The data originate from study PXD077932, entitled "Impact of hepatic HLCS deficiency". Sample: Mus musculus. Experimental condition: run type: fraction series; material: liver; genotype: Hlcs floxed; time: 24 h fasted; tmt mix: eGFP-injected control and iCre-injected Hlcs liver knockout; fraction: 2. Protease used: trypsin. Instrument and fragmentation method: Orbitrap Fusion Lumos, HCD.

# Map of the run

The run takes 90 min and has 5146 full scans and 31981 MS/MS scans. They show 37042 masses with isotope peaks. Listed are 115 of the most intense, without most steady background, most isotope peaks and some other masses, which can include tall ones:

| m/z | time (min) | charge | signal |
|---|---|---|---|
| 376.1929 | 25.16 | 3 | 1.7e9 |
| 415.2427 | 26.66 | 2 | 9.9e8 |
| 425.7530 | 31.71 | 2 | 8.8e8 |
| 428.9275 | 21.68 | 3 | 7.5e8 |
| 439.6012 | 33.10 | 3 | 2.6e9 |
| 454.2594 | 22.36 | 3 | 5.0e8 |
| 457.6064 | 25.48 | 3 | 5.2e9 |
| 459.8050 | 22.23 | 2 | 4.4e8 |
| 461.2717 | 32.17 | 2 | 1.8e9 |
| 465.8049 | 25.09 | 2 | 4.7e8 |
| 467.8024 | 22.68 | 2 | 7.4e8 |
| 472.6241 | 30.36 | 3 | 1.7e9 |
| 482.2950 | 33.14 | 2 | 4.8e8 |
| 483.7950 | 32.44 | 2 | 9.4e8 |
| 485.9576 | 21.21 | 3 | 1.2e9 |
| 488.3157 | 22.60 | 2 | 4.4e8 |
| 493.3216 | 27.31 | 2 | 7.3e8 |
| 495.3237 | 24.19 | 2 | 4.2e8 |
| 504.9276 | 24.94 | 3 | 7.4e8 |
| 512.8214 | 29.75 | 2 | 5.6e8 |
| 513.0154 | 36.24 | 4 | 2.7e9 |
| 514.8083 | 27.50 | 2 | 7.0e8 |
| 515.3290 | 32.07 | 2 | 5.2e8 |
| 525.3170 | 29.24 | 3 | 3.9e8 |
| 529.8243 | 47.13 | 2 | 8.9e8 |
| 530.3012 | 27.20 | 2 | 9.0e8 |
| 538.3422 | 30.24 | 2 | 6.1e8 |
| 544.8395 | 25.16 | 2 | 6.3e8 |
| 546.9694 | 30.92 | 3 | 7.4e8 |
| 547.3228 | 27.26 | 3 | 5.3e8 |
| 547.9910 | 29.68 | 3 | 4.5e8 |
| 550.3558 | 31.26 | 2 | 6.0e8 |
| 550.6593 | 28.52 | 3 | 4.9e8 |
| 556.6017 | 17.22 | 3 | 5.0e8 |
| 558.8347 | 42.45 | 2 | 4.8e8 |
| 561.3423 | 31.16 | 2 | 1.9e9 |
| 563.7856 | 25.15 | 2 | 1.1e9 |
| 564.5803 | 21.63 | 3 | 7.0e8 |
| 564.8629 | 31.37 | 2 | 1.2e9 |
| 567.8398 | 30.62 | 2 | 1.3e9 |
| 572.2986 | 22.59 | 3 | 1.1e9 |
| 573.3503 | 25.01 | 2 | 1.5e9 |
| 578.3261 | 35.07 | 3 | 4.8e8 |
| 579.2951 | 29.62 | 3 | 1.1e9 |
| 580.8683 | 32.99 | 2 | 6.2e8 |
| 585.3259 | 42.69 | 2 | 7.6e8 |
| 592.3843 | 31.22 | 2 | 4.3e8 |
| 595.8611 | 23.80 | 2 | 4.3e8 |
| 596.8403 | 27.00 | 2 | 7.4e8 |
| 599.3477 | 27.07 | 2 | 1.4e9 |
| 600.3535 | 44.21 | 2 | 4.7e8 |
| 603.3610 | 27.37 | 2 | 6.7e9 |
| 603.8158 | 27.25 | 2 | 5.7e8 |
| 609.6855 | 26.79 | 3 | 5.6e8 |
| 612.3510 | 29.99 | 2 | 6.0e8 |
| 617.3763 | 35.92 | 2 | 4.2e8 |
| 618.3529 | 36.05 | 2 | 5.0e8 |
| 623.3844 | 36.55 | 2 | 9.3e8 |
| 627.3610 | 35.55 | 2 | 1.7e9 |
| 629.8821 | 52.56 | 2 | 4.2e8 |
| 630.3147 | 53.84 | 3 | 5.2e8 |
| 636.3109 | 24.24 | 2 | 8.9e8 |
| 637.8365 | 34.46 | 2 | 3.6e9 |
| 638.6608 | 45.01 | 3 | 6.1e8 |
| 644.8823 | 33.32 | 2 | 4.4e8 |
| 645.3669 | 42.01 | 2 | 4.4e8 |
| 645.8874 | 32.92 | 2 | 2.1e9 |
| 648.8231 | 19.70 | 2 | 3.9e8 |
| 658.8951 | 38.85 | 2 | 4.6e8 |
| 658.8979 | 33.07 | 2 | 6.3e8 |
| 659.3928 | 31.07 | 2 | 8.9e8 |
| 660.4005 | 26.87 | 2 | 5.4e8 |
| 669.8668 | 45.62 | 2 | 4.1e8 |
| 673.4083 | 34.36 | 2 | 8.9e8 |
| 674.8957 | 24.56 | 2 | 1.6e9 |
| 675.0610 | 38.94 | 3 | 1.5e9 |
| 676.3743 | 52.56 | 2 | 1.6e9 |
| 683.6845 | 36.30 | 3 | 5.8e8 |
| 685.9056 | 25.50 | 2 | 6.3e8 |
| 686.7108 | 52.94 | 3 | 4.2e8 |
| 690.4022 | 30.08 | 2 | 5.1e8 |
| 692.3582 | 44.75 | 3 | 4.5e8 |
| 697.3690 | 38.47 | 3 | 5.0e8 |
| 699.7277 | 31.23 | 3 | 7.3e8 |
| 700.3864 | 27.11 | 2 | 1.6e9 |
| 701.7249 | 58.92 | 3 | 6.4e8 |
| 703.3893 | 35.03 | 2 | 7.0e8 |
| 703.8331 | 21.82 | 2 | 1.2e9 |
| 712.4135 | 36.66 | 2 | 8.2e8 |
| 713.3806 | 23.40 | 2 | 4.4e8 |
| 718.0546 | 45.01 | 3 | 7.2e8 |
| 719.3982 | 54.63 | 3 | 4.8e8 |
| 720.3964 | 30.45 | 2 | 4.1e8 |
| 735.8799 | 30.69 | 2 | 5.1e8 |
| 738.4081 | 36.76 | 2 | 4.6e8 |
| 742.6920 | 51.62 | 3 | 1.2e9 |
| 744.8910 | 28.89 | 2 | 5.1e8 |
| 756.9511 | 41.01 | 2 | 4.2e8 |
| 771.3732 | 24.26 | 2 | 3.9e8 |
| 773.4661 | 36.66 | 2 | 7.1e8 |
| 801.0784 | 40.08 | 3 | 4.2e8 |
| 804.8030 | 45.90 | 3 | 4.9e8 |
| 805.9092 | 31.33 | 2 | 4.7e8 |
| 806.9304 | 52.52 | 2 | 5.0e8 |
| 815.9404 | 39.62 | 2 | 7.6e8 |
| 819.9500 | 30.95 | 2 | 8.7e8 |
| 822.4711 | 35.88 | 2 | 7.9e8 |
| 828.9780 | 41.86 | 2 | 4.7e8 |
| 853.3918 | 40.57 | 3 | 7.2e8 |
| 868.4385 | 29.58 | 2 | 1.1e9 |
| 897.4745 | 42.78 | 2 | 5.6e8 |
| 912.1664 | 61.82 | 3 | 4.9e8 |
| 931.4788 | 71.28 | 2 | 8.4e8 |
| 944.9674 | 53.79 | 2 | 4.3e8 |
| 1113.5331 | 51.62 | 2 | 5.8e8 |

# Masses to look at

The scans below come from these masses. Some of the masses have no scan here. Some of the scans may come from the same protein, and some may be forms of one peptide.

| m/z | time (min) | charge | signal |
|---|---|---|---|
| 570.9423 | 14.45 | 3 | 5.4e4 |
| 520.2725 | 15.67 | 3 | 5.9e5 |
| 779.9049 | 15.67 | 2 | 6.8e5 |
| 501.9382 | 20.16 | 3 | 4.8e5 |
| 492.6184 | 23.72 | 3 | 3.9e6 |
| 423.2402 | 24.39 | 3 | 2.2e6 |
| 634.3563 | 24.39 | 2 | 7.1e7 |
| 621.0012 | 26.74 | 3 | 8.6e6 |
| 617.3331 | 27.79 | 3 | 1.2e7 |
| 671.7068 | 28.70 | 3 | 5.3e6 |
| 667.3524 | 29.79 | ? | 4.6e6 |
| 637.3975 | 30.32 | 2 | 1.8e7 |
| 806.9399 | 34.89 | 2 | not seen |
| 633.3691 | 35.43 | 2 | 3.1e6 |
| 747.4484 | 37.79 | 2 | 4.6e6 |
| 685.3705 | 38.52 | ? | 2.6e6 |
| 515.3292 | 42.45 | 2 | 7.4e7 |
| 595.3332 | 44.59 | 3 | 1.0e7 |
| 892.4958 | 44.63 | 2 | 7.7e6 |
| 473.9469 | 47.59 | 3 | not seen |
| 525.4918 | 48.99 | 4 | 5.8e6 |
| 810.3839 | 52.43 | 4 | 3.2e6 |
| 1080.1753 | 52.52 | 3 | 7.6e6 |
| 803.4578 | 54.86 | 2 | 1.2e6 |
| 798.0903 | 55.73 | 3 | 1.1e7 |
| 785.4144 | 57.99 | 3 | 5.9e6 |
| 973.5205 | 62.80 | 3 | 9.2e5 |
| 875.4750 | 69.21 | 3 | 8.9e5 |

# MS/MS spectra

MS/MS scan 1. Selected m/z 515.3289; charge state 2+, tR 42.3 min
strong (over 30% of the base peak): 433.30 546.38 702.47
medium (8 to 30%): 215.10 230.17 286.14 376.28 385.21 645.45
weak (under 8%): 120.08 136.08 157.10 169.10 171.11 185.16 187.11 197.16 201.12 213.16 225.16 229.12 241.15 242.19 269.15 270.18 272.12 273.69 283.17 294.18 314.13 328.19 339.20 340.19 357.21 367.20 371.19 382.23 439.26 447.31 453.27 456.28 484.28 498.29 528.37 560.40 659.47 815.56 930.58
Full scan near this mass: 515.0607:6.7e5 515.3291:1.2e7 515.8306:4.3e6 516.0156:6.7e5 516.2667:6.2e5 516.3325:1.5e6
Proposed sequence: VDLGVLGK[TMT6plex] 0.99
Annotated peaks:
376.28 → y1
433.30 → y2
546.38 → y3
645.45 → y4
702.47 → y5
815.56 → y6
930.58 → y7
215.10 → b2
328.19 → b3
385.21 → b4
484.28 → b5
528.37 → y3-H2O
367.20 → b4-H2O
187.11 → a2
357.21 → a4
456.28 → a5
157.10 → GV internal
171.11 → LG internal
185.16 → VL-CO internal
201.12 → DL-CO internal
213.16 → VL internal
229.12 → DL internal
270.18 → LGV internal
286.14 → DLG internal
230.17 → cleaved tag

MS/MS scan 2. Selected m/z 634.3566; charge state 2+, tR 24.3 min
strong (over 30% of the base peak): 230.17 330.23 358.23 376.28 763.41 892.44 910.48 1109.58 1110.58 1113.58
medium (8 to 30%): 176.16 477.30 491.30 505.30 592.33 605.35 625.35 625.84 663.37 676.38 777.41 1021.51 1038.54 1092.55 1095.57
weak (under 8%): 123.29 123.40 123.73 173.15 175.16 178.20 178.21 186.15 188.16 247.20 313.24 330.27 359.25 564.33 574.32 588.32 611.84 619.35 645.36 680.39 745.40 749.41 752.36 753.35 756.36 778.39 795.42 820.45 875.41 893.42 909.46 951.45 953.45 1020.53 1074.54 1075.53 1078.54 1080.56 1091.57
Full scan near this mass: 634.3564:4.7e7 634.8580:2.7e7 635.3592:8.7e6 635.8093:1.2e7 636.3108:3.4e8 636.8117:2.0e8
Proposed sequence: [TMT6plex]-QFSANDK[TMT6plex] 0.99
Annotated peaks:
376.28 → y1
491.30 → y2
605.35 → y3
676.38 → y4
763.41 → y5
910.48 → y6
358.23 → b1
505.30 → b2
592.33 → b3
663.37 → b4
777.41 → b5
892.44 → b6
359.25 → y1-NH3
588.32 → y3-NH3
745.40 → y5-H2O
574.32 → b3-H2O
645.36 → b4-H2O
875.41 → b6-NH3
330.23 → a1
477.30 → a2
564.33 → a3
749.41 → a5
625.35 → p-H2O++
625.84 → p-NH3++
230.17 → cleaved tag

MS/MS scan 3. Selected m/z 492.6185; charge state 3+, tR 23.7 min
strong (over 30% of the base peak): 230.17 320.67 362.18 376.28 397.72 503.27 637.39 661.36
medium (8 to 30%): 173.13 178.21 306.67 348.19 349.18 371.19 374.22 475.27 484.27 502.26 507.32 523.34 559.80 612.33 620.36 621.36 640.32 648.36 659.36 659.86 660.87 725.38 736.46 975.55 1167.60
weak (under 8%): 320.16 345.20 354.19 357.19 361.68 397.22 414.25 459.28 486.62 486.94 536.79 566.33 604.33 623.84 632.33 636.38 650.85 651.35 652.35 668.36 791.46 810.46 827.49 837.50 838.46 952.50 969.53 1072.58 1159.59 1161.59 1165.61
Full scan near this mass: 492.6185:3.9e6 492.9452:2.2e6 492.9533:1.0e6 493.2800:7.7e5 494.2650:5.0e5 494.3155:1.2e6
Proposed sequence: [TMT6plex]-DRPSGINMK[TMT6plex] 0.99
Annotated peaks:
376.28 → y1
507.32 → y2
621.36 → y3
791.46 → y5
975.55 → y7
566.33 → y8++
345.20 → b1
969.53 → b7
604.33 → y3-NH3
484.27 → b2-NH3
668.36 → b4-NH3
725.38 → b5-NH3
838.46 → b6-NH3
952.50 → b7-NH3
486.62 → p-H2O+++
486.94 → p-NH3+++
230.17 → cleaved tag
Probably mixed in: [TMT6plex]-GSEHTVNFK[TMT6plex]/3 at m/z 492.95, with b2 374.22, b3 503.27, y2 523.34, y3 637.39, b4 640.32, y4 736.46, y5 837.50

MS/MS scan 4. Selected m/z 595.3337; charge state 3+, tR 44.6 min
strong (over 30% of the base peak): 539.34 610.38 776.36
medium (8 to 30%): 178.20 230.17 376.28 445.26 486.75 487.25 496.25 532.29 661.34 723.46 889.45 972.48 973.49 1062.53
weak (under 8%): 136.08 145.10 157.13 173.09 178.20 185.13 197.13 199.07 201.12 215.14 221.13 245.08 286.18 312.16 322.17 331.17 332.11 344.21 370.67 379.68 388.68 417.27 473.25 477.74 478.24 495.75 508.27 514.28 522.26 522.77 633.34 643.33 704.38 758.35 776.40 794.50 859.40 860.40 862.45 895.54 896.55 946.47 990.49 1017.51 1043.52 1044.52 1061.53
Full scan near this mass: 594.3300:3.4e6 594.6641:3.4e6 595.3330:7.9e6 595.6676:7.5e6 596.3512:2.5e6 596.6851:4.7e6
Proposed sequence: [TMT6plex]-GGTSEDITALAYK[TMT6plex] 0.99
Annotated peaks:
376.28 → y1
539.34 → y2
610.38 → y3
723.46 → y4
794.50 → y5
895.54 → y6
344.21 → b2
445.26 → b3
532.29 → b4
661.34 → b5
776.36 → b6
889.45 → b7
990.49 → b8
1061.53 → b9
514.28 → b4-H2O
643.33 → b5-H2O
758.35 → b6-H2O
972.48 → b8-H2O
1043.52 → b9-H2O
417.27 → a3
633.34 → a5
145.10 → TA-CO internal
157.13 → AL-CO internal
173.09 → TA internal
185.13 → AL internal
197.13 → IT-H2O internal
215.14 → IT internal
245.08 → ED internal
286.18 → ITA internal
332.11 → SED internal
136.08 → immonium Y
230.17 → cleaved tag
896.55 → y6 isotope
973.49 → b8-H2O isotope

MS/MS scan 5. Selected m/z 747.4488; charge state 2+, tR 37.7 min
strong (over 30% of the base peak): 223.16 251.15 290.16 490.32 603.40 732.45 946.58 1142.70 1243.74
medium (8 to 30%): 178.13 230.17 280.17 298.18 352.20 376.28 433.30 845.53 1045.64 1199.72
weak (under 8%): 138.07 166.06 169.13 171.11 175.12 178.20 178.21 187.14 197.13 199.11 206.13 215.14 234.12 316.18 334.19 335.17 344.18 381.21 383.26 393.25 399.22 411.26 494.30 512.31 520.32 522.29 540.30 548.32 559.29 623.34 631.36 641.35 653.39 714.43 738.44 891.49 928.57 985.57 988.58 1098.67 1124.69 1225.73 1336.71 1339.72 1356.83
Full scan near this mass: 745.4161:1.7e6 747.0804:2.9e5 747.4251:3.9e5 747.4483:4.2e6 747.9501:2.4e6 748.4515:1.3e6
Proposed sequence: HLLGVEDLLQK[TMT6plex] 0.95
Annotated peaks:
376.28 → y1
845.53 → y5
1243.74 → y9
1356.83 → y10
251.15 → b2
520.32 → b5
1225.73 → y9-H2O
631.36 → b6-H2O
223.16 → a2
738.44 → p-H2O++
383.26 → LLGV internal
399.22 → LGVE internal
230.17 → cleaved tag

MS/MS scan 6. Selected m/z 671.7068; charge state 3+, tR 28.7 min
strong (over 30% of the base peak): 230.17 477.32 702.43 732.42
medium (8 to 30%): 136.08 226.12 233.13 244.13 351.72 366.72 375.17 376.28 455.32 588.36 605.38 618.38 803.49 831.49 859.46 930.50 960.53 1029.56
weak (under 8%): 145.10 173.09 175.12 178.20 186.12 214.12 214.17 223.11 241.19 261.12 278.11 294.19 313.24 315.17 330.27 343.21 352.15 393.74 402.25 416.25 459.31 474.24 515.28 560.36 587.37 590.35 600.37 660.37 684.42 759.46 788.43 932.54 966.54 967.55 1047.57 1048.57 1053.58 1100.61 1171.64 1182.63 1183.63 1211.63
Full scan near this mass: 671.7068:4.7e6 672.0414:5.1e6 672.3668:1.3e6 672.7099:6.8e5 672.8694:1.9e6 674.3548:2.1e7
Proposed sequence: K[TMT6plex]PYNVESYTPQTK[TMT6plex] 0.98
Annotated peaks:
376.28 → y1
477.32 → y2
605.38 → y3
702.43 → y4
351.72 → y4++
803.49 → y5
966.54 → y6
1053.58 → y7
1182.63 → y8
455.32 → b2
618.38 → b3
732.42 → b4
366.72 → b4++
831.49 → b5
416.25 → b5++
960.53 → b6
1047.57 → b7
459.31 → y2-H2O
587.37 → y3-H2O
588.36 → y3-NH3
294.19 → y3-H2O++
684.42 → y4-H2O
343.21 → y4-NH3++
600.37 → b3-H2O
1029.56 → b7-H2O
515.28 → b7-H2O++
330.27 → a1
932.54 → a6
186.12 → NV-CO internal
214.12 → NV internal
226.12 → PQ internal
233.13 → PY-CO internal
261.12 → PY internal
278.11 → YN internal
352.15 → SYT internal
375.17 → PYN internal
474.24 → PYNV internal
136.08 → immonium Y
230.17 → cleaved tag
967.55 → y6 isotope
1048.57 → b7 isotope
1183.63 → y8 isotope

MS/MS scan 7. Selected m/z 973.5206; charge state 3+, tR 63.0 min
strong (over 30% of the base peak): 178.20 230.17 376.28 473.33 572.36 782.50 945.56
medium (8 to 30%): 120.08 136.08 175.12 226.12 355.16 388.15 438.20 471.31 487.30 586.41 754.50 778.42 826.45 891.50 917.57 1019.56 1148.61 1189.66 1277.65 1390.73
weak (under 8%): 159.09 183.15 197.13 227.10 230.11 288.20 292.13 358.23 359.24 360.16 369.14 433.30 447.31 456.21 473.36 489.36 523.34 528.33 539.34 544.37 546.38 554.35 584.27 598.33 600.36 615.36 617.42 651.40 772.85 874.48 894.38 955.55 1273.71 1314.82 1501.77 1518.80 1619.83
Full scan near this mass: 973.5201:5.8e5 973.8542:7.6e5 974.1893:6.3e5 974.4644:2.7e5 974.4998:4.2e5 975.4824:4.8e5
Proposed sequence: [TMT6plex]-QLTPLYPQETQLEEQLYQQALR 0.99
Annotated peaks:
175.12 → y1
288.20 → y2
359.24 → y3
487.30 → y4
615.36 → y5
778.42 → y6
891.50 → y7
1019.56 → y8
1148.61 → y9
1277.65 → y10
1390.73 → y11
1518.80 → y12
1619.83 → y13
358.23 → b1
471.31 → b2
572.36 → b3
782.50 → b5
945.56 → b6
598.33 → y5-NH3
874.48 → y7-NH3
1501.77 → y12-NH3
554.35 → b3-H2O
651.40 → b4-H2O
544.37 → a3
754.50 → a5
917.57 → a6
226.12 → PQ internal
230.11 → TQ internal
292.13 → YQ internal
355.16 → PQE internal
456.21 → PQET internal
584.27 → PQETQ internal
136.08 → immonium Y
230.17 → cleaved tag

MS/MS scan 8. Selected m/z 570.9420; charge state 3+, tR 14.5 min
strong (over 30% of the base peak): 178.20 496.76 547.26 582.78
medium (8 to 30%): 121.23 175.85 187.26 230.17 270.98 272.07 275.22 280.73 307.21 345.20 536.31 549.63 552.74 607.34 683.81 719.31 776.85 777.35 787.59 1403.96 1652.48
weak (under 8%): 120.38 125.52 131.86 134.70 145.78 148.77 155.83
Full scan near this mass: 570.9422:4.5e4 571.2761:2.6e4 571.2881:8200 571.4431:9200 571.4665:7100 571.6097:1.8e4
Proposed sequence: [TMT6plex]-DSDGDGRGDAC[Carbamidomethyl]K[TMT6plex] 0.90
Annotated peaks:
536.31 → y2
607.34 → y3
496.76 → y7++
582.78 → y9++
683.81 → y11++
345.20 → b1
547.26 → b3
719.31 → b5
552.74 → b9++
230.17 → cleaved tag

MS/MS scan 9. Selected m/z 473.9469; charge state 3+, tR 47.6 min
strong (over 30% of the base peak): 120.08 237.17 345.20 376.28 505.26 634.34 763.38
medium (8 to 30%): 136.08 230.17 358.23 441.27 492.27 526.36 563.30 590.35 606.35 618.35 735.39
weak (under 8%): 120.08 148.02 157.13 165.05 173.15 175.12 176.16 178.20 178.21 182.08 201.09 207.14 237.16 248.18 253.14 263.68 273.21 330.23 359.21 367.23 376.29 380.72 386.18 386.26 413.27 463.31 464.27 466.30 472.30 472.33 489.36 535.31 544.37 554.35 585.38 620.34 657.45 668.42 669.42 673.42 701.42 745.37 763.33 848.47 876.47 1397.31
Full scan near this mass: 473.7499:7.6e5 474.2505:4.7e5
Proposed sequence: [TMT6plex]-N[Deamidated]FAAELAPK[TMT6plex] 0.99
Annotated peaks:
376.28 → y1
237.17 → y2++
544.37 → y3
657.45 → y4
359.21 → y8+++
345.20 → b1
492.27 → b2
563.30 → b3
634.34 → b4
763.38 → b5
876.47 → b6
526.36 → y3-H2O
745.37 → b5-H2O
464.27 → a2
535.31 → a3
606.35 → a4
735.39 → a5
848.47 → a6
201.09 → AE internal
120.08 → immonium F
230.17 → cleaved tag

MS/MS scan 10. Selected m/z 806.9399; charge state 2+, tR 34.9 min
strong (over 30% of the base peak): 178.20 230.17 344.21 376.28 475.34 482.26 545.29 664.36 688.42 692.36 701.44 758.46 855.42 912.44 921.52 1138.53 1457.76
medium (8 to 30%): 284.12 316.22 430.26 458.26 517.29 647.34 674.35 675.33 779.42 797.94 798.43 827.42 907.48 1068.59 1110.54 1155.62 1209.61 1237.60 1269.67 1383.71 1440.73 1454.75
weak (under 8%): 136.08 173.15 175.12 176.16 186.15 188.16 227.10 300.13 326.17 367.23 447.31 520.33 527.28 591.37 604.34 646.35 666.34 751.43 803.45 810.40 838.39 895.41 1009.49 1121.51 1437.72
Proposed sequence: [TMT6plex]-NNSFYGPEVK[TMT6plex] 0.99
Annotated peaks:
376.28 → y1
475.34 → y2
701.44 → y4
758.46 → y5
921.52 → y6
1068.59 → y7
1155.62 → y8
1269.67 → y9
344.21 → b1
458.26 → b2
545.29 → b3
692.36 → b4
855.42 → b5
912.44 → b6
1009.49 → b7
1138.53 → b8
1237.60 → b9
527.28 → b3-H2O
674.35 → b4-H2O
675.33 → b4-NH3
838.39 → b5-NH3
895.41 → b6-NH3
1121.51 → b8-NH3
316.22 → a1
430.26 → a2
517.29 → a3
664.36 → a4
827.42 → a5
1110.54 → a8
1209.61 → a9
797.94 → p-H2O++
798.43 → p-NH3++
227.10 → PE internal
284.12 → GPE internal
326.17 → PEV internal
136.08 → immonium Y
230.17 → cleaved tag

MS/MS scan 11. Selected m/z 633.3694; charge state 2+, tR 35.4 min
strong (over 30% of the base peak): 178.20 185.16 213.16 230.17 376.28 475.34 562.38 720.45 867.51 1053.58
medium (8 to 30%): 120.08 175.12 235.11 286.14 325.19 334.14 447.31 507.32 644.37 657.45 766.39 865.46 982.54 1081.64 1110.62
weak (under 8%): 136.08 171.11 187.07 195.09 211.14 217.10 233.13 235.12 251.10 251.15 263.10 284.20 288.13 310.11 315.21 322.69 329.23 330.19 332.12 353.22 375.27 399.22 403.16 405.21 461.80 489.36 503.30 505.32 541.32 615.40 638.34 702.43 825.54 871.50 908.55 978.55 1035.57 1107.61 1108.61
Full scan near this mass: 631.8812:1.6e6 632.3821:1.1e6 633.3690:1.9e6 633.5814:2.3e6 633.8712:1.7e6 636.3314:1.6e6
Proposed sequence: IVADFSASVK[TMT6plex] 0.99
Annotated peaks:
376.28 → y1
475.34 → y2
562.38 → y3
720.45 → y5
867.51 → y6
982.54 → y7
1053.58 → y8
213.16 → b2
284.20 → b3
399.22 → b4
615.40 → y4-H2O
702.43 → y5-H2O
1035.57 → y8-H2O
185.16 → a2
171.11 → VA internal
187.07 → AD internal
217.10 → FS-H2O internal
235.11 → FS internal
263.10 → DF internal
286.14 → VAD internal
334.14 → ADF internal
120.08 → immonium F
230.17 → cleaved tag

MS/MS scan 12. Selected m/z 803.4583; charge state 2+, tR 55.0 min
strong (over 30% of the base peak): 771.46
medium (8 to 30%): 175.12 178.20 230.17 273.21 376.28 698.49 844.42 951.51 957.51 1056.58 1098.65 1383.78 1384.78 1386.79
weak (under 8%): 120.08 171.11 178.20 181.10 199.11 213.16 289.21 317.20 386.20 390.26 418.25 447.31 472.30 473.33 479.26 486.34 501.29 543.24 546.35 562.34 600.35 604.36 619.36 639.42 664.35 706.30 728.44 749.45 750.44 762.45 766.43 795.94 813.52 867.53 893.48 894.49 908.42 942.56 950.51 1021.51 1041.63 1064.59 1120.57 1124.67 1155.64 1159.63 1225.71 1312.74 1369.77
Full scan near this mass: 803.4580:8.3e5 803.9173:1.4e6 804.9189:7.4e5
Proposed sequence: [TMT6plex]-STM[Oxidation]VEDLVVLVR 0.99
Annotated peaks:
175.12 → y1
486.34 → y4
698.49 → y6
813.52 → y7
942.56 → y8
1041.63 → y9
317.20 → b1
418.25 → b2
664.35 → b4
908.42 → b6
1021.51 → b7
1120.57 → b8
1124.67 → y10-CH4SO
1225.71 → y11-CH4SO
501.29 → b3-CH4SO
600.35 → b4-CH4SO
844.42 → b6-CH4SO
957.51 → b7-CH4SO
1056.58 → b8-CH4SO
1155.64 → b9-CH4SO
289.21 → a1
390.26 → a2
771.46 → p-CH4SO++
230.17 → cleaved tag

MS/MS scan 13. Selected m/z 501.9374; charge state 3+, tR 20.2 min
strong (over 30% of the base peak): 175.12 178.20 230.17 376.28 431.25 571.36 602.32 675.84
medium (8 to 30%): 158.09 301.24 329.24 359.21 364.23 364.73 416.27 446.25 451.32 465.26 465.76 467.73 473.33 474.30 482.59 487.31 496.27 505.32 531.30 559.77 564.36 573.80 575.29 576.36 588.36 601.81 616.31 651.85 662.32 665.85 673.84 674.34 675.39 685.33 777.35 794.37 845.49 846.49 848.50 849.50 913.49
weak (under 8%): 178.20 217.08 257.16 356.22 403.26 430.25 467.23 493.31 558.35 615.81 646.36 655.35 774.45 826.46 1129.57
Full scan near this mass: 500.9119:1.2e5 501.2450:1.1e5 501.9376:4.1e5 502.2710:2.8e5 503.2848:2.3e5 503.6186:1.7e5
Proposed sequence: [TMT6plex]-ESESDRPSLVR 0.99
Annotated peaks:
175.12 → y1
474.30 → y4
571.36 → y5
364.23 → y6++
465.26 → y8++
359.21 → b1
446.25 → b2
575.29 → b3
662.32 → b4
777.35 → b5
467.23 → b6++
615.81 → b9++
158.09 → y1-NH3
257.16 → y2-NH3
230.17 → cleaved tag

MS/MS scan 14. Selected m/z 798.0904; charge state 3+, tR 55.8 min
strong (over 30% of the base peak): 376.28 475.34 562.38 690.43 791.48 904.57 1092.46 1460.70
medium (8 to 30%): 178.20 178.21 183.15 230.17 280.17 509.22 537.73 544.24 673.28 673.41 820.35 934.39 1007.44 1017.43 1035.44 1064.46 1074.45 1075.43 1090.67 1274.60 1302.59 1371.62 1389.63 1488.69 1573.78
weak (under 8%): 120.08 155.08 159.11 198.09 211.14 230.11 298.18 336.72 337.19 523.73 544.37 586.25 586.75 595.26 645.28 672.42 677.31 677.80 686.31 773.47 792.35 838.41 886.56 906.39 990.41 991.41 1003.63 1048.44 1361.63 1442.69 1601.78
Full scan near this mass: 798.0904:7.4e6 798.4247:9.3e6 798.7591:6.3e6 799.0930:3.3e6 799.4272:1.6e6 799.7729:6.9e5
Proposed sequence: REEEEFNTGPLSVLTQSVK[TMT6plex] 0.99
Annotated peaks:
376.28 → y1
475.34 → y2
562.38 → y3
690.43 → y4
791.48 → y5
904.57 → y6
1003.63 → y7
1090.67 → y8
544.24 → b4
673.28 → b5
820.35 → b6
934.39 → b7
1035.44 → b8
1092.46 → b9
595.26 → b10++
1302.59 → b11
1389.63 → b12
1488.69 → b13
1601.78 → b14
544.37 → y3-H2O
672.42 → y4-H2O
673.41 → y4-NH3
336.72 → y4-H2O++
773.47 → y5-H2O
886.56 → y6-H2O
1017.43 → b8-H2O
509.22 → b8-H2O++
1074.45 → b9-H2O
1075.43 → b9-NH3
537.73 → b9-H2O++
586.25 → b10-H2O++
586.75 → b10-NH3++
1371.62 → b12-H2O
686.31 → b12-H2O++
645.28 → a5
792.35 → a6
906.39 → a7
1007.44 → a8
1064.46 → a9
1274.60 → a11
1361.63 → a12
1460.70 → a13
1573.78 → a14
155.08 → GP internal
183.15 → PL-CO internal
211.14 → PL internal
230.11 → TQ internal
280.17 → PLS-H2O internal
298.18 → PLS internal
120.08 → immonium F
230.17 → cleaved tag

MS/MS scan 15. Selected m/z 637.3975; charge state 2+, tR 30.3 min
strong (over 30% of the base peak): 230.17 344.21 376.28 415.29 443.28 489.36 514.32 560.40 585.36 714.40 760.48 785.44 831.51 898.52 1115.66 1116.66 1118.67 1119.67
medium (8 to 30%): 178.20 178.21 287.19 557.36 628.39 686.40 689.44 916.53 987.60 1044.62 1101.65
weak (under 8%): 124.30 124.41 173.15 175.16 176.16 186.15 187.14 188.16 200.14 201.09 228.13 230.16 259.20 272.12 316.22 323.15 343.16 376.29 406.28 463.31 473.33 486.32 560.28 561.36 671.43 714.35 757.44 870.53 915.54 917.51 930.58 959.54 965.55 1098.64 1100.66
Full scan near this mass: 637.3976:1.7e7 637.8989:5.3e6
Proposed sequence: [TMT6plex]-GGVAAEALK[TMT6plex] 0.99
Annotated peaks:
376.28 → y1
489.36 → y2
560.40 → y3
689.44 → y4
760.48 → y5
831.51 → y6
930.58 → y7
987.60 → y8
287.19 → b1
344.21 → b2
443.28 → b3
514.32 → b4
585.36 → b5
714.40 → b6
785.44 → b7
898.52 → b8
671.43 → y4-H2O
259.20 → a1
316.22 → a2
415.29 → a3
486.32 → a4
557.36 → a5
686.40 → a6
757.44 → a7
870.53 → a8
628.39 → p-H2O++
201.09 → AE internal
228.13 → GVA internal
272.12 → AAE internal
343.16 → AAEA internal
230.17 → cleaved tag

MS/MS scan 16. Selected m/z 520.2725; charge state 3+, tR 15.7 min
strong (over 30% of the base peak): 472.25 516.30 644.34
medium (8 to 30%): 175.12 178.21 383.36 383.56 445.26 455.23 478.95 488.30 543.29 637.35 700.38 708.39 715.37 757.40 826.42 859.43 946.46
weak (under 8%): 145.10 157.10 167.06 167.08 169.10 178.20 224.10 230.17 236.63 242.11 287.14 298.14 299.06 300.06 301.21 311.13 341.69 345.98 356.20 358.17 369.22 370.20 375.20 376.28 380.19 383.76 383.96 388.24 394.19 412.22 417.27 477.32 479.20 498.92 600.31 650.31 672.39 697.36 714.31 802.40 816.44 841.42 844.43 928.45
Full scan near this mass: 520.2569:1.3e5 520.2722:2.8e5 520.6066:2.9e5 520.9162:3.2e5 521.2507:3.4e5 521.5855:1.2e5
Proposed sequence: [TMT6plex]-ASGAPSGSATAPAER 0.99
Annotated peaks:
175.12 → y1
375.20 → y3
472.25 → y4
236.63 → y4++
543.29 → y5
644.34 → y6
715.37 → y7
802.40 → y8
859.43 → y9
946.46 → y10
301.21 → b1
388.24 → b2
445.26 → b3
516.30 → b4
700.38 → b6
757.40 → b7
844.43 → b8
287.14 → y2-NH3
358.17 → y3-NH3
455.23 → y4-NH3
697.36 → y7-H2O
841.42 → y9-H2O
928.45 → y10-H2O
826.42 → b8-H2O
417.27 → a3
488.30 → a4
672.39 → a6
816.44 → a8
169.10 → AP internal
224.10 → PSG-H2O internal
242.11 → PSG internal
298.14 → PAE internal
230.17 → cleaved tag

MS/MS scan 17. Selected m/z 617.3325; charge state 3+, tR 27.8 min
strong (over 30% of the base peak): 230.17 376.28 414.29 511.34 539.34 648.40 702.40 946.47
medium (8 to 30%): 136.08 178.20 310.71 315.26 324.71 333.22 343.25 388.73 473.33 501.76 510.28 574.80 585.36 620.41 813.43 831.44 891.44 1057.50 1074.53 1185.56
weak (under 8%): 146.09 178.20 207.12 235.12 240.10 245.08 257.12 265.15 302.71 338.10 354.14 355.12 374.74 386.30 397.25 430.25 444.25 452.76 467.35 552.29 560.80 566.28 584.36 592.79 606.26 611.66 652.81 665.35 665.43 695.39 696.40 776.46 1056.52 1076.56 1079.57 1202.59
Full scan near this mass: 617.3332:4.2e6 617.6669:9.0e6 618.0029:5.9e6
Proposed sequence: [TMT6plex]-LAPHQQDEYYK[TMT6plex] 0.99
Annotated peaks:
376.28 → y1
539.34 → y2
702.40 → y3
831.44 → y4
946.47 → y5
1074.53 → y6
1202.59 → y7
343.25 → b1
414.29 → b2
511.34 → b3
648.40 → b4
324.71 → b4++
776.46 → b5
388.73 → b5++
452.76 → b6++
510.28 → b7++
574.80 → b8++
813.43 → y4-H2O
1056.52 → y6-H2O
1057.50 → y6-NH3
1185.56 → y7-NH3
592.79 → y7-H2O++
444.25 → b6-NH3++
501.76 → b7-NH3++
566.28 → b8-NH3++
315.26 → a1
386.30 → a2
620.41 → a4
611.66 → p-NH3+++
207.12 → PH-CO internal
235.12 → PH internal
245.08 → DE internal
257.12 → QQ internal
606.26 → PHQQD internal
136.08 → immonium Y
230.17 → cleaved tag

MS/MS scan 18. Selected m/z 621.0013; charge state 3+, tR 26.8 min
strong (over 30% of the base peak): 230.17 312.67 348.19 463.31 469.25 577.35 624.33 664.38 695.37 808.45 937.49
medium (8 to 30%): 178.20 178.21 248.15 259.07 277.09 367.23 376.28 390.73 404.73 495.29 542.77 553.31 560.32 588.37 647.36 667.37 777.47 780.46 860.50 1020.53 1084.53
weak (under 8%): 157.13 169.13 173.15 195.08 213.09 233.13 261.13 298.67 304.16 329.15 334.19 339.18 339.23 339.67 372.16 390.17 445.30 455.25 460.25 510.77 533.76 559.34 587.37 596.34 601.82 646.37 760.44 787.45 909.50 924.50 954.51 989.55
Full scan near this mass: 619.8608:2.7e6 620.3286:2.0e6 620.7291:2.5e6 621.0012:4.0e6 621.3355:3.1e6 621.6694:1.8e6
Proposed sequence: [TMT6plex]-HQEALEM[Oxidation]ISNSK[TMT6plex] 0.99
Annotated peaks:
376.28 → y1
463.31 → y2
577.35 → y3
664.38 → y4
777.47 → y5
924.50 → y6
367.23 → b1
495.29 → b2
248.15 → b2++
624.33 → b3
312.67 → b3++
695.37 → b4
348.19 → b4++
808.45 → b5
404.73 → b5++
937.49 → b6
469.25 → b6++
1084.53 → b7
542.77 → b7++
445.30 → y2-H2O
559.34 → y3-H2O
560.32 → y3-NH3
646.37 → y4-H2O
647.36 → y4-NH3
760.44 → y5-NH3
860.50 → y6-CH4SO
989.55 → y7-CH4SO
304.16 → b3-NH3++
339.18 → b4-H2O++
339.67 → b4-NH3++
460.25 → b6-H2O++
1020.53 → b7-CH4SO
533.76 → b7-H2O++
339.23 → a1
596.34 → a3
667.37 → a4
780.46 → a5
909.50 → a6
233.13 → M[Oxidation]I-CO internal
259.07 → EM[Oxidation]-H2O internal
261.13 → M[Oxidation]I internal
277.09 → EM[Oxidation] internal
329.15 → QEA internal
372.16 → LEM[Oxidation]-H2O internal
390.17 → LEM[Oxidation] internal
230.17 → cleaved tag

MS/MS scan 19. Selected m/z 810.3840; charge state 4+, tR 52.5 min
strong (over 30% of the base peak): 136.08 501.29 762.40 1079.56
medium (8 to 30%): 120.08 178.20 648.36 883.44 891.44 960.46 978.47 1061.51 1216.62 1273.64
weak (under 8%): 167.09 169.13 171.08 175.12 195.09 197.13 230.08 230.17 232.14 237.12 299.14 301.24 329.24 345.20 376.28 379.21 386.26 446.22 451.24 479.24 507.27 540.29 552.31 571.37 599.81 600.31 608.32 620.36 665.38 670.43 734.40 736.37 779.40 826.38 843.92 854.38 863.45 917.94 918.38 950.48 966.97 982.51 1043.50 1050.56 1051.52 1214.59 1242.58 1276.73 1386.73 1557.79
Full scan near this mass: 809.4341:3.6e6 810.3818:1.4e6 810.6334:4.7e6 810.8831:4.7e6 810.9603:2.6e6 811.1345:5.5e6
Proposed sequence: [TMT6plex]-VGDFNESTYYM[Oxidation]EGNLGHPVFQTQFGR 0.99
Annotated peaks:
175.12 → y1
232.14 → y2
379.21 → y3
507.27 → y4
608.32 → y5
736.37 → y6
883.44 → y7
982.51 → y8
1079.56 → y9
540.29 → y9++
1216.62 → y10
1273.64 → y11
1386.73 → y12
1557.79 → y14
779.40 → y14++
843.92 → y15++
826.38 → y21+++
329.24 → b1
386.26 → b2
501.29 → b3
648.36 → b4
762.40 → b5
891.44 → b6
978.47 → b7
1242.58 → b9
599.81 → y10-H2O++
960.46 → b7-H2O
1061.51 → b8-H2O
301.24 → a1
620.36 → a4
734.40 → a5
863.45 → a6
950.48 → a7
1214.59 → a9
167.09 → GH-CO internal
169.13 → PV-CO internal
195.09 → GH internal
197.13 → PV internal
120.08 → immonium F
136.08 → immonium Y
230.17 → cleaved tag
600.31 → y10-H2O++ isotope

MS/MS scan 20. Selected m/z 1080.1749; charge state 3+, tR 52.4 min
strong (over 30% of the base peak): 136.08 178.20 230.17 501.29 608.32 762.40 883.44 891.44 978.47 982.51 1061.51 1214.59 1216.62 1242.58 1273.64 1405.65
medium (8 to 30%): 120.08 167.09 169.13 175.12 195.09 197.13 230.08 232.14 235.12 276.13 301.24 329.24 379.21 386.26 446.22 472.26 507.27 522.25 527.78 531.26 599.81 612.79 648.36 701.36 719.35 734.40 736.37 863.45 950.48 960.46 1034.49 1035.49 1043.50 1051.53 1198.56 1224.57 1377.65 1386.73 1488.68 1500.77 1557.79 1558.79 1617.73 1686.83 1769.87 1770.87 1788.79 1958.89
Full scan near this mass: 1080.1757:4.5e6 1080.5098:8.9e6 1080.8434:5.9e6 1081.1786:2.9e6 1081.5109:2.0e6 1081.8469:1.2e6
Same neutral mass as scan 19, in a different charge state and at about the same time. Shared peaks include that scan's y5, y6, y7, y8, y10, y11, y12 and y14.
Proposed sequence: [TMT6plex]-VGDFNESTYYM[Oxidation]EGNLGHPVFQTQFGR 0.98
Annotated peaks:
175.12 → y1
232.14 → y2
379.21 → y3
507.27 → y4
608.32 → y5
736.37 → y6
883.44 → y7
982.51 → y8
1216.62 → y10
1273.64 → y11
1386.73 → y12
1500.77 → y13
1557.79 → y14
1686.83 → y15
329.24 → b1
386.26 → b2
501.29 → b3
648.36 → b4
762.40 → b5
891.44 → b6
978.47 → b7
1242.58 → b9
1405.65 → b10
719.35 → y6-NH3
599.81 → y10-H2O++
1769.87 → y16-CH4SO
960.46 → b7-H2O
1061.51 → b8-H2O
1224.57 → b9-H2O
1488.68 → b11-CH4SO
1617.73 → b12-CH4SO
1788.79 → b14-CH4SO
1958.89 → b16-CH4SO
301.24 → a1
734.40 → a5
863.45 → a6
950.48 → a7
1214.59 → a9
1377.65 → a10
167.09 → GH-CO internal
169.13 → PV-CO internal
195.09 → GH internal
197.13 → PV internal
235.12 → HP internal
276.13 → FQ internal
472.26 → PVFQ internal
701.36 → PVFQTQ internal
120.08 → immonium F
136.08 → immonium Y
230.17 → cleaved tag
1558.79 → y14 isotope
1770.87 → y16-CH4SO isotope

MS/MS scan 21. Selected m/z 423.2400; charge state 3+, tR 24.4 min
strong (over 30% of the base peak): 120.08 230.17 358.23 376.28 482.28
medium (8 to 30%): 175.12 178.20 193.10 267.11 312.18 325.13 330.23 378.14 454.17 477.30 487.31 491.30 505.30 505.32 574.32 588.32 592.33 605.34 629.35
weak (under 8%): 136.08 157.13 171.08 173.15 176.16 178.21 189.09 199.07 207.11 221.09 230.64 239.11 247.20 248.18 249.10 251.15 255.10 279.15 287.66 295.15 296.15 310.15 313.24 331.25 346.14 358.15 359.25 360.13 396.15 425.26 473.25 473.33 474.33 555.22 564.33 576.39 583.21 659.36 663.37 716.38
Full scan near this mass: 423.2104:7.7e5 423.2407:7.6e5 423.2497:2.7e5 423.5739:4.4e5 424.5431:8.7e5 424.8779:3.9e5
Same neutral mass as scan 2, at another charge and at about the same time. Recurring here: scan 2's b1, b2, b3, b4, y1, y2 and y3.
Proposed sequence: [TMT6plex]-QFSANDK[TMT6plex] 0.99
Annotated peaks:
376.28 → y1
491.30 → y2
605.34 → y3
358.23 → b1
505.30 → b2
592.33 → b3
663.37 → b4
359.25 → y1-NH3
588.32 → y3-NH3
659.36 → y4-NH3
574.32 → b3-H2O
330.23 → a1
477.30 → a2
564.33 → a3
120.08 → immonium F
230.17 → cleaved tag

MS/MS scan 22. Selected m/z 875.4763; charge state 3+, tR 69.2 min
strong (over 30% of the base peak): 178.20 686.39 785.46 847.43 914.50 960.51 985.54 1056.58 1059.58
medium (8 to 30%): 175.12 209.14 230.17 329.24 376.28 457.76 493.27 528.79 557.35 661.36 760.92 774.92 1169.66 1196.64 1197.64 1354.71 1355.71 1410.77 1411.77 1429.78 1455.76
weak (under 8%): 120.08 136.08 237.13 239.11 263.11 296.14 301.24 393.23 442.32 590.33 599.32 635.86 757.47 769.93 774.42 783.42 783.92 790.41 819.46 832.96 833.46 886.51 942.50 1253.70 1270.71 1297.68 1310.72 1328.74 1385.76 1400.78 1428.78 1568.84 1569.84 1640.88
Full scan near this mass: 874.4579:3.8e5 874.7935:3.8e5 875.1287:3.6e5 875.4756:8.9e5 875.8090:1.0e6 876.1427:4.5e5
Proposed sequence: [TMT6plex]-VLDEVEAALTGTHVLGEAGTSVAR 0.99
Annotated peaks:
175.12 → y1
590.33 → y6
661.36 → y7
790.41 → y8
847.43 → y9
960.51 → y10
1059.58 → y11
1196.64 → y12
1297.68 → y13
1354.71 → y14
1455.76 → y15
1568.84 → y16
329.24 → b1
442.32 → b2
557.35 → b3
686.39 → b4
785.46 → b5
914.50 → b6
985.54 → b7
1056.58 → b8
1169.66 → b9
1270.71 → b10
1428.78 → b12
783.42 → b13++
832.96 → b14++
942.50 → y10-H2O
1410.77 → b12-H2O
774.42 → b13-H2O++
301.24 → a1
757.47 → a5
886.51 → a6
1400.78 → a12
209.14 → HV-CO internal
237.13 → HV internal
239.11 → TH internal
296.14 → GTH internal
230.17 → cleaved tag
774.92 → b13-H2O++ isotope
783.92 → b13++ isotope
833.46 → b14++ isotope
1197.64 → y12 isotope
1355.71 → y14 isotope
1411.77 → b12-H2O isotope
1429.78 → b12 isotope
1569.84 → y16 isotope

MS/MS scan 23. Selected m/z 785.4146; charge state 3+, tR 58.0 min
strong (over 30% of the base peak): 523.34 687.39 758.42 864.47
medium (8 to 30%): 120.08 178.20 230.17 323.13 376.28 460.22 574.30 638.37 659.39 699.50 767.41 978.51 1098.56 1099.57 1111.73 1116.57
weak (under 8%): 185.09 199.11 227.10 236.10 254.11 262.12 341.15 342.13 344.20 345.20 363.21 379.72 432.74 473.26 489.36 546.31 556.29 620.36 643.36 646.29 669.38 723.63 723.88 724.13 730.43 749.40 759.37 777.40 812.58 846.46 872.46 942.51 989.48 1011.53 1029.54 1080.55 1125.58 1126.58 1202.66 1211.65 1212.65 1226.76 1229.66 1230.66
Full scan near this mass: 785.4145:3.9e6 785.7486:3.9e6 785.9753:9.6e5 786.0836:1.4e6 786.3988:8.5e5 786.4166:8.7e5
Proposed sequence: [TMT6plex]-DQTIAPSSSLFNPEDFK[TMT6plex] 0.99
Annotated peaks:
376.28 → y1
523.34 → y2
638.37 → y3
767.41 → y4
864.47 → y5
432.74 → y5++
978.51 → y6
1125.58 → y7
345.20 → b1
473.26 → b2
574.30 → b3
687.39 → b4
758.42 → b5
942.51 → b7
1029.54 → b8
1116.57 → b9
1229.66 → b10
620.36 → y3-H2O
749.40 → y4-H2O
846.46 → y5-H2O
556.29 → b3-H2O
669.38 → b4-H2O
1011.53 → b8-H2O
1098.56 → b9-H2O
1211.65 → b10-H2O
546.31 → a3
659.39 → a4
730.43 → a5
185.09 → PS internal
199.11 → PE-CO internal
227.10 → PE internal
262.12 → FN internal
323.13 → NPE-H2O internal
341.15 → NPE internal
342.13 → PED internal
120.08 → immonium F
230.17 → cleaved tag
1099.57 → b9-H2O isotope
1126.58 → y7 isotope
1212.65 → b10-H2O isotope
1230.66 → b10 isotope

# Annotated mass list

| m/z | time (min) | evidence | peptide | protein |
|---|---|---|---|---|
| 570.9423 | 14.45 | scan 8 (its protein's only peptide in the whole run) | [TMT6plex]-DSDGDGRGDAC[Carbamidomethyl]K[TMT6plex] | Thbs1 (rests on one peptide) |
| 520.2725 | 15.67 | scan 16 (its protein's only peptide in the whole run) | [TMT6plex]-ASGAPSGSATAPAER | Nelfb (or a close relative) (rests on one peptide) |
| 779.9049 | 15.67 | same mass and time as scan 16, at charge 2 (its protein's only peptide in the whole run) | [TMT6plex]-ASGAPSGSATAPAER | Nelfb (or a close relative) (rests on one peptide) |
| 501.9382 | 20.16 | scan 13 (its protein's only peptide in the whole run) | [TMT6plex]-ESESDRPSLVR | Eif4enif1 (rests on one peptide) |
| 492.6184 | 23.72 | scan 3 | [TMT6plex]-DRPSGINMK[TMT6plex] | Scrn3 |
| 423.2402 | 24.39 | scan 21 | [TMT6plex]-QFSANDK[TMT6plex] | Pgm1 |
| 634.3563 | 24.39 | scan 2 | [TMT6plex]-QFSANDK[TMT6plex] | Pgm1 |
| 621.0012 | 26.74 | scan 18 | [TMT6plex]-HQEALEM[Oxidation]ISNSK[TMT6plex] | Scrn3 |
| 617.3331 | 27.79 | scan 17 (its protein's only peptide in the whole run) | [TMT6plex]-LAPHQQDEYYK[TMT6plex] | Lcat (rests on one peptide) |
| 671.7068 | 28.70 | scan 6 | K[TMT6plex]PYNVESYTPQTK[TMT6plex] | C8b |
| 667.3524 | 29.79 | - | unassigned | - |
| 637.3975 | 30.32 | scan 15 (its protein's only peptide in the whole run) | [TMT6plex]-GGVAAEALK[TMT6plex] | Mrpl54 (rests on one peptide) |
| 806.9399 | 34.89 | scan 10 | [TMT6plex]-NNSFYGPEVK[TMT6plex] | Xdh |
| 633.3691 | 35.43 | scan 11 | IVADFSASVK[TMT6plex] | Gmps |
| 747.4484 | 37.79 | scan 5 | HLLGVEDLLQK[TMT6plex] | Sptbn1 |
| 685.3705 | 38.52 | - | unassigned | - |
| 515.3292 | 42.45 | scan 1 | VDLGVLGK[TMT6plex] | Pgm1 |
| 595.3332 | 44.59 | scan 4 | [TMT6plex]-GGTSEDITALAYK[TMT6plex] | C8b |
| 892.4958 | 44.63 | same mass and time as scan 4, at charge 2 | [TMT6plex]-GGTSEDITALAYK[TMT6plex] | C8b |
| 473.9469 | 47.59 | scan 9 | [TMT6plex]-N[Deamidated]FAAELAPK[TMT6plex] | Dhrs4 |
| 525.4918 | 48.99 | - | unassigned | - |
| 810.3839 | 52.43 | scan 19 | [TMT6plex]-VGDFNESTYYM[Oxidation]EGNLGHPVFQTQFGR | Upb1 |
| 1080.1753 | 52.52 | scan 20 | [TMT6plex]-VGDFNESTYYM[Oxidation]EGNLGHPVFQTQFGR | Upb1 |
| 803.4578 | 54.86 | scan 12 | [TMT6plex]-STM[Oxidation]VEDLVVLVR | C8b |
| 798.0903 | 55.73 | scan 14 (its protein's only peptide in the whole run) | REEEEFNTGPLSVLTQSVK[TMT6plex] | Snrpd2 (rests on one peptide) |
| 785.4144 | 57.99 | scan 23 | [TMT6plex]-DQTIAPSSSLFNPEDFK[TMT6plex] | Xdh |
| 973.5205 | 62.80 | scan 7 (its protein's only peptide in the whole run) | [TMT6plex]-QLTPLYPQETQLEEQLYQQALR | Sars2 (rests on one peptide) |
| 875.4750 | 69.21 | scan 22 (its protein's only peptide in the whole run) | [TMT6plex]-VLDEVEAALTGTHVLGEAGTSVAR | Apol9b (rests on one peptide) |

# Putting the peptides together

- Scans 1, 2 and 21: 2 peptides of Phosphoglucomutase-1 (Pgm1, Q9D0F9). These scans cover residues 165-172 and 458-464 of its 562 residues.
- Scans 3 and 18: 2 peptides of Secernin-3 (Scrn3, Q3TMH2). These scans cover residues 263-271 and 351-362 of its 418 residues.
- Scans 4, 6 and 12: 3 peptides of Complement component C8 beta chain (C8b, Q8BH35). These scans cover residues 211-223 and 416-440 of its 589 residues.
- Scans 10 and 23: 2 peptides of Xanthine dehydrogenase/oxidase (Xdh, Q00519). These scans cover residues 188-204 and 707-716 of its 1335 residues.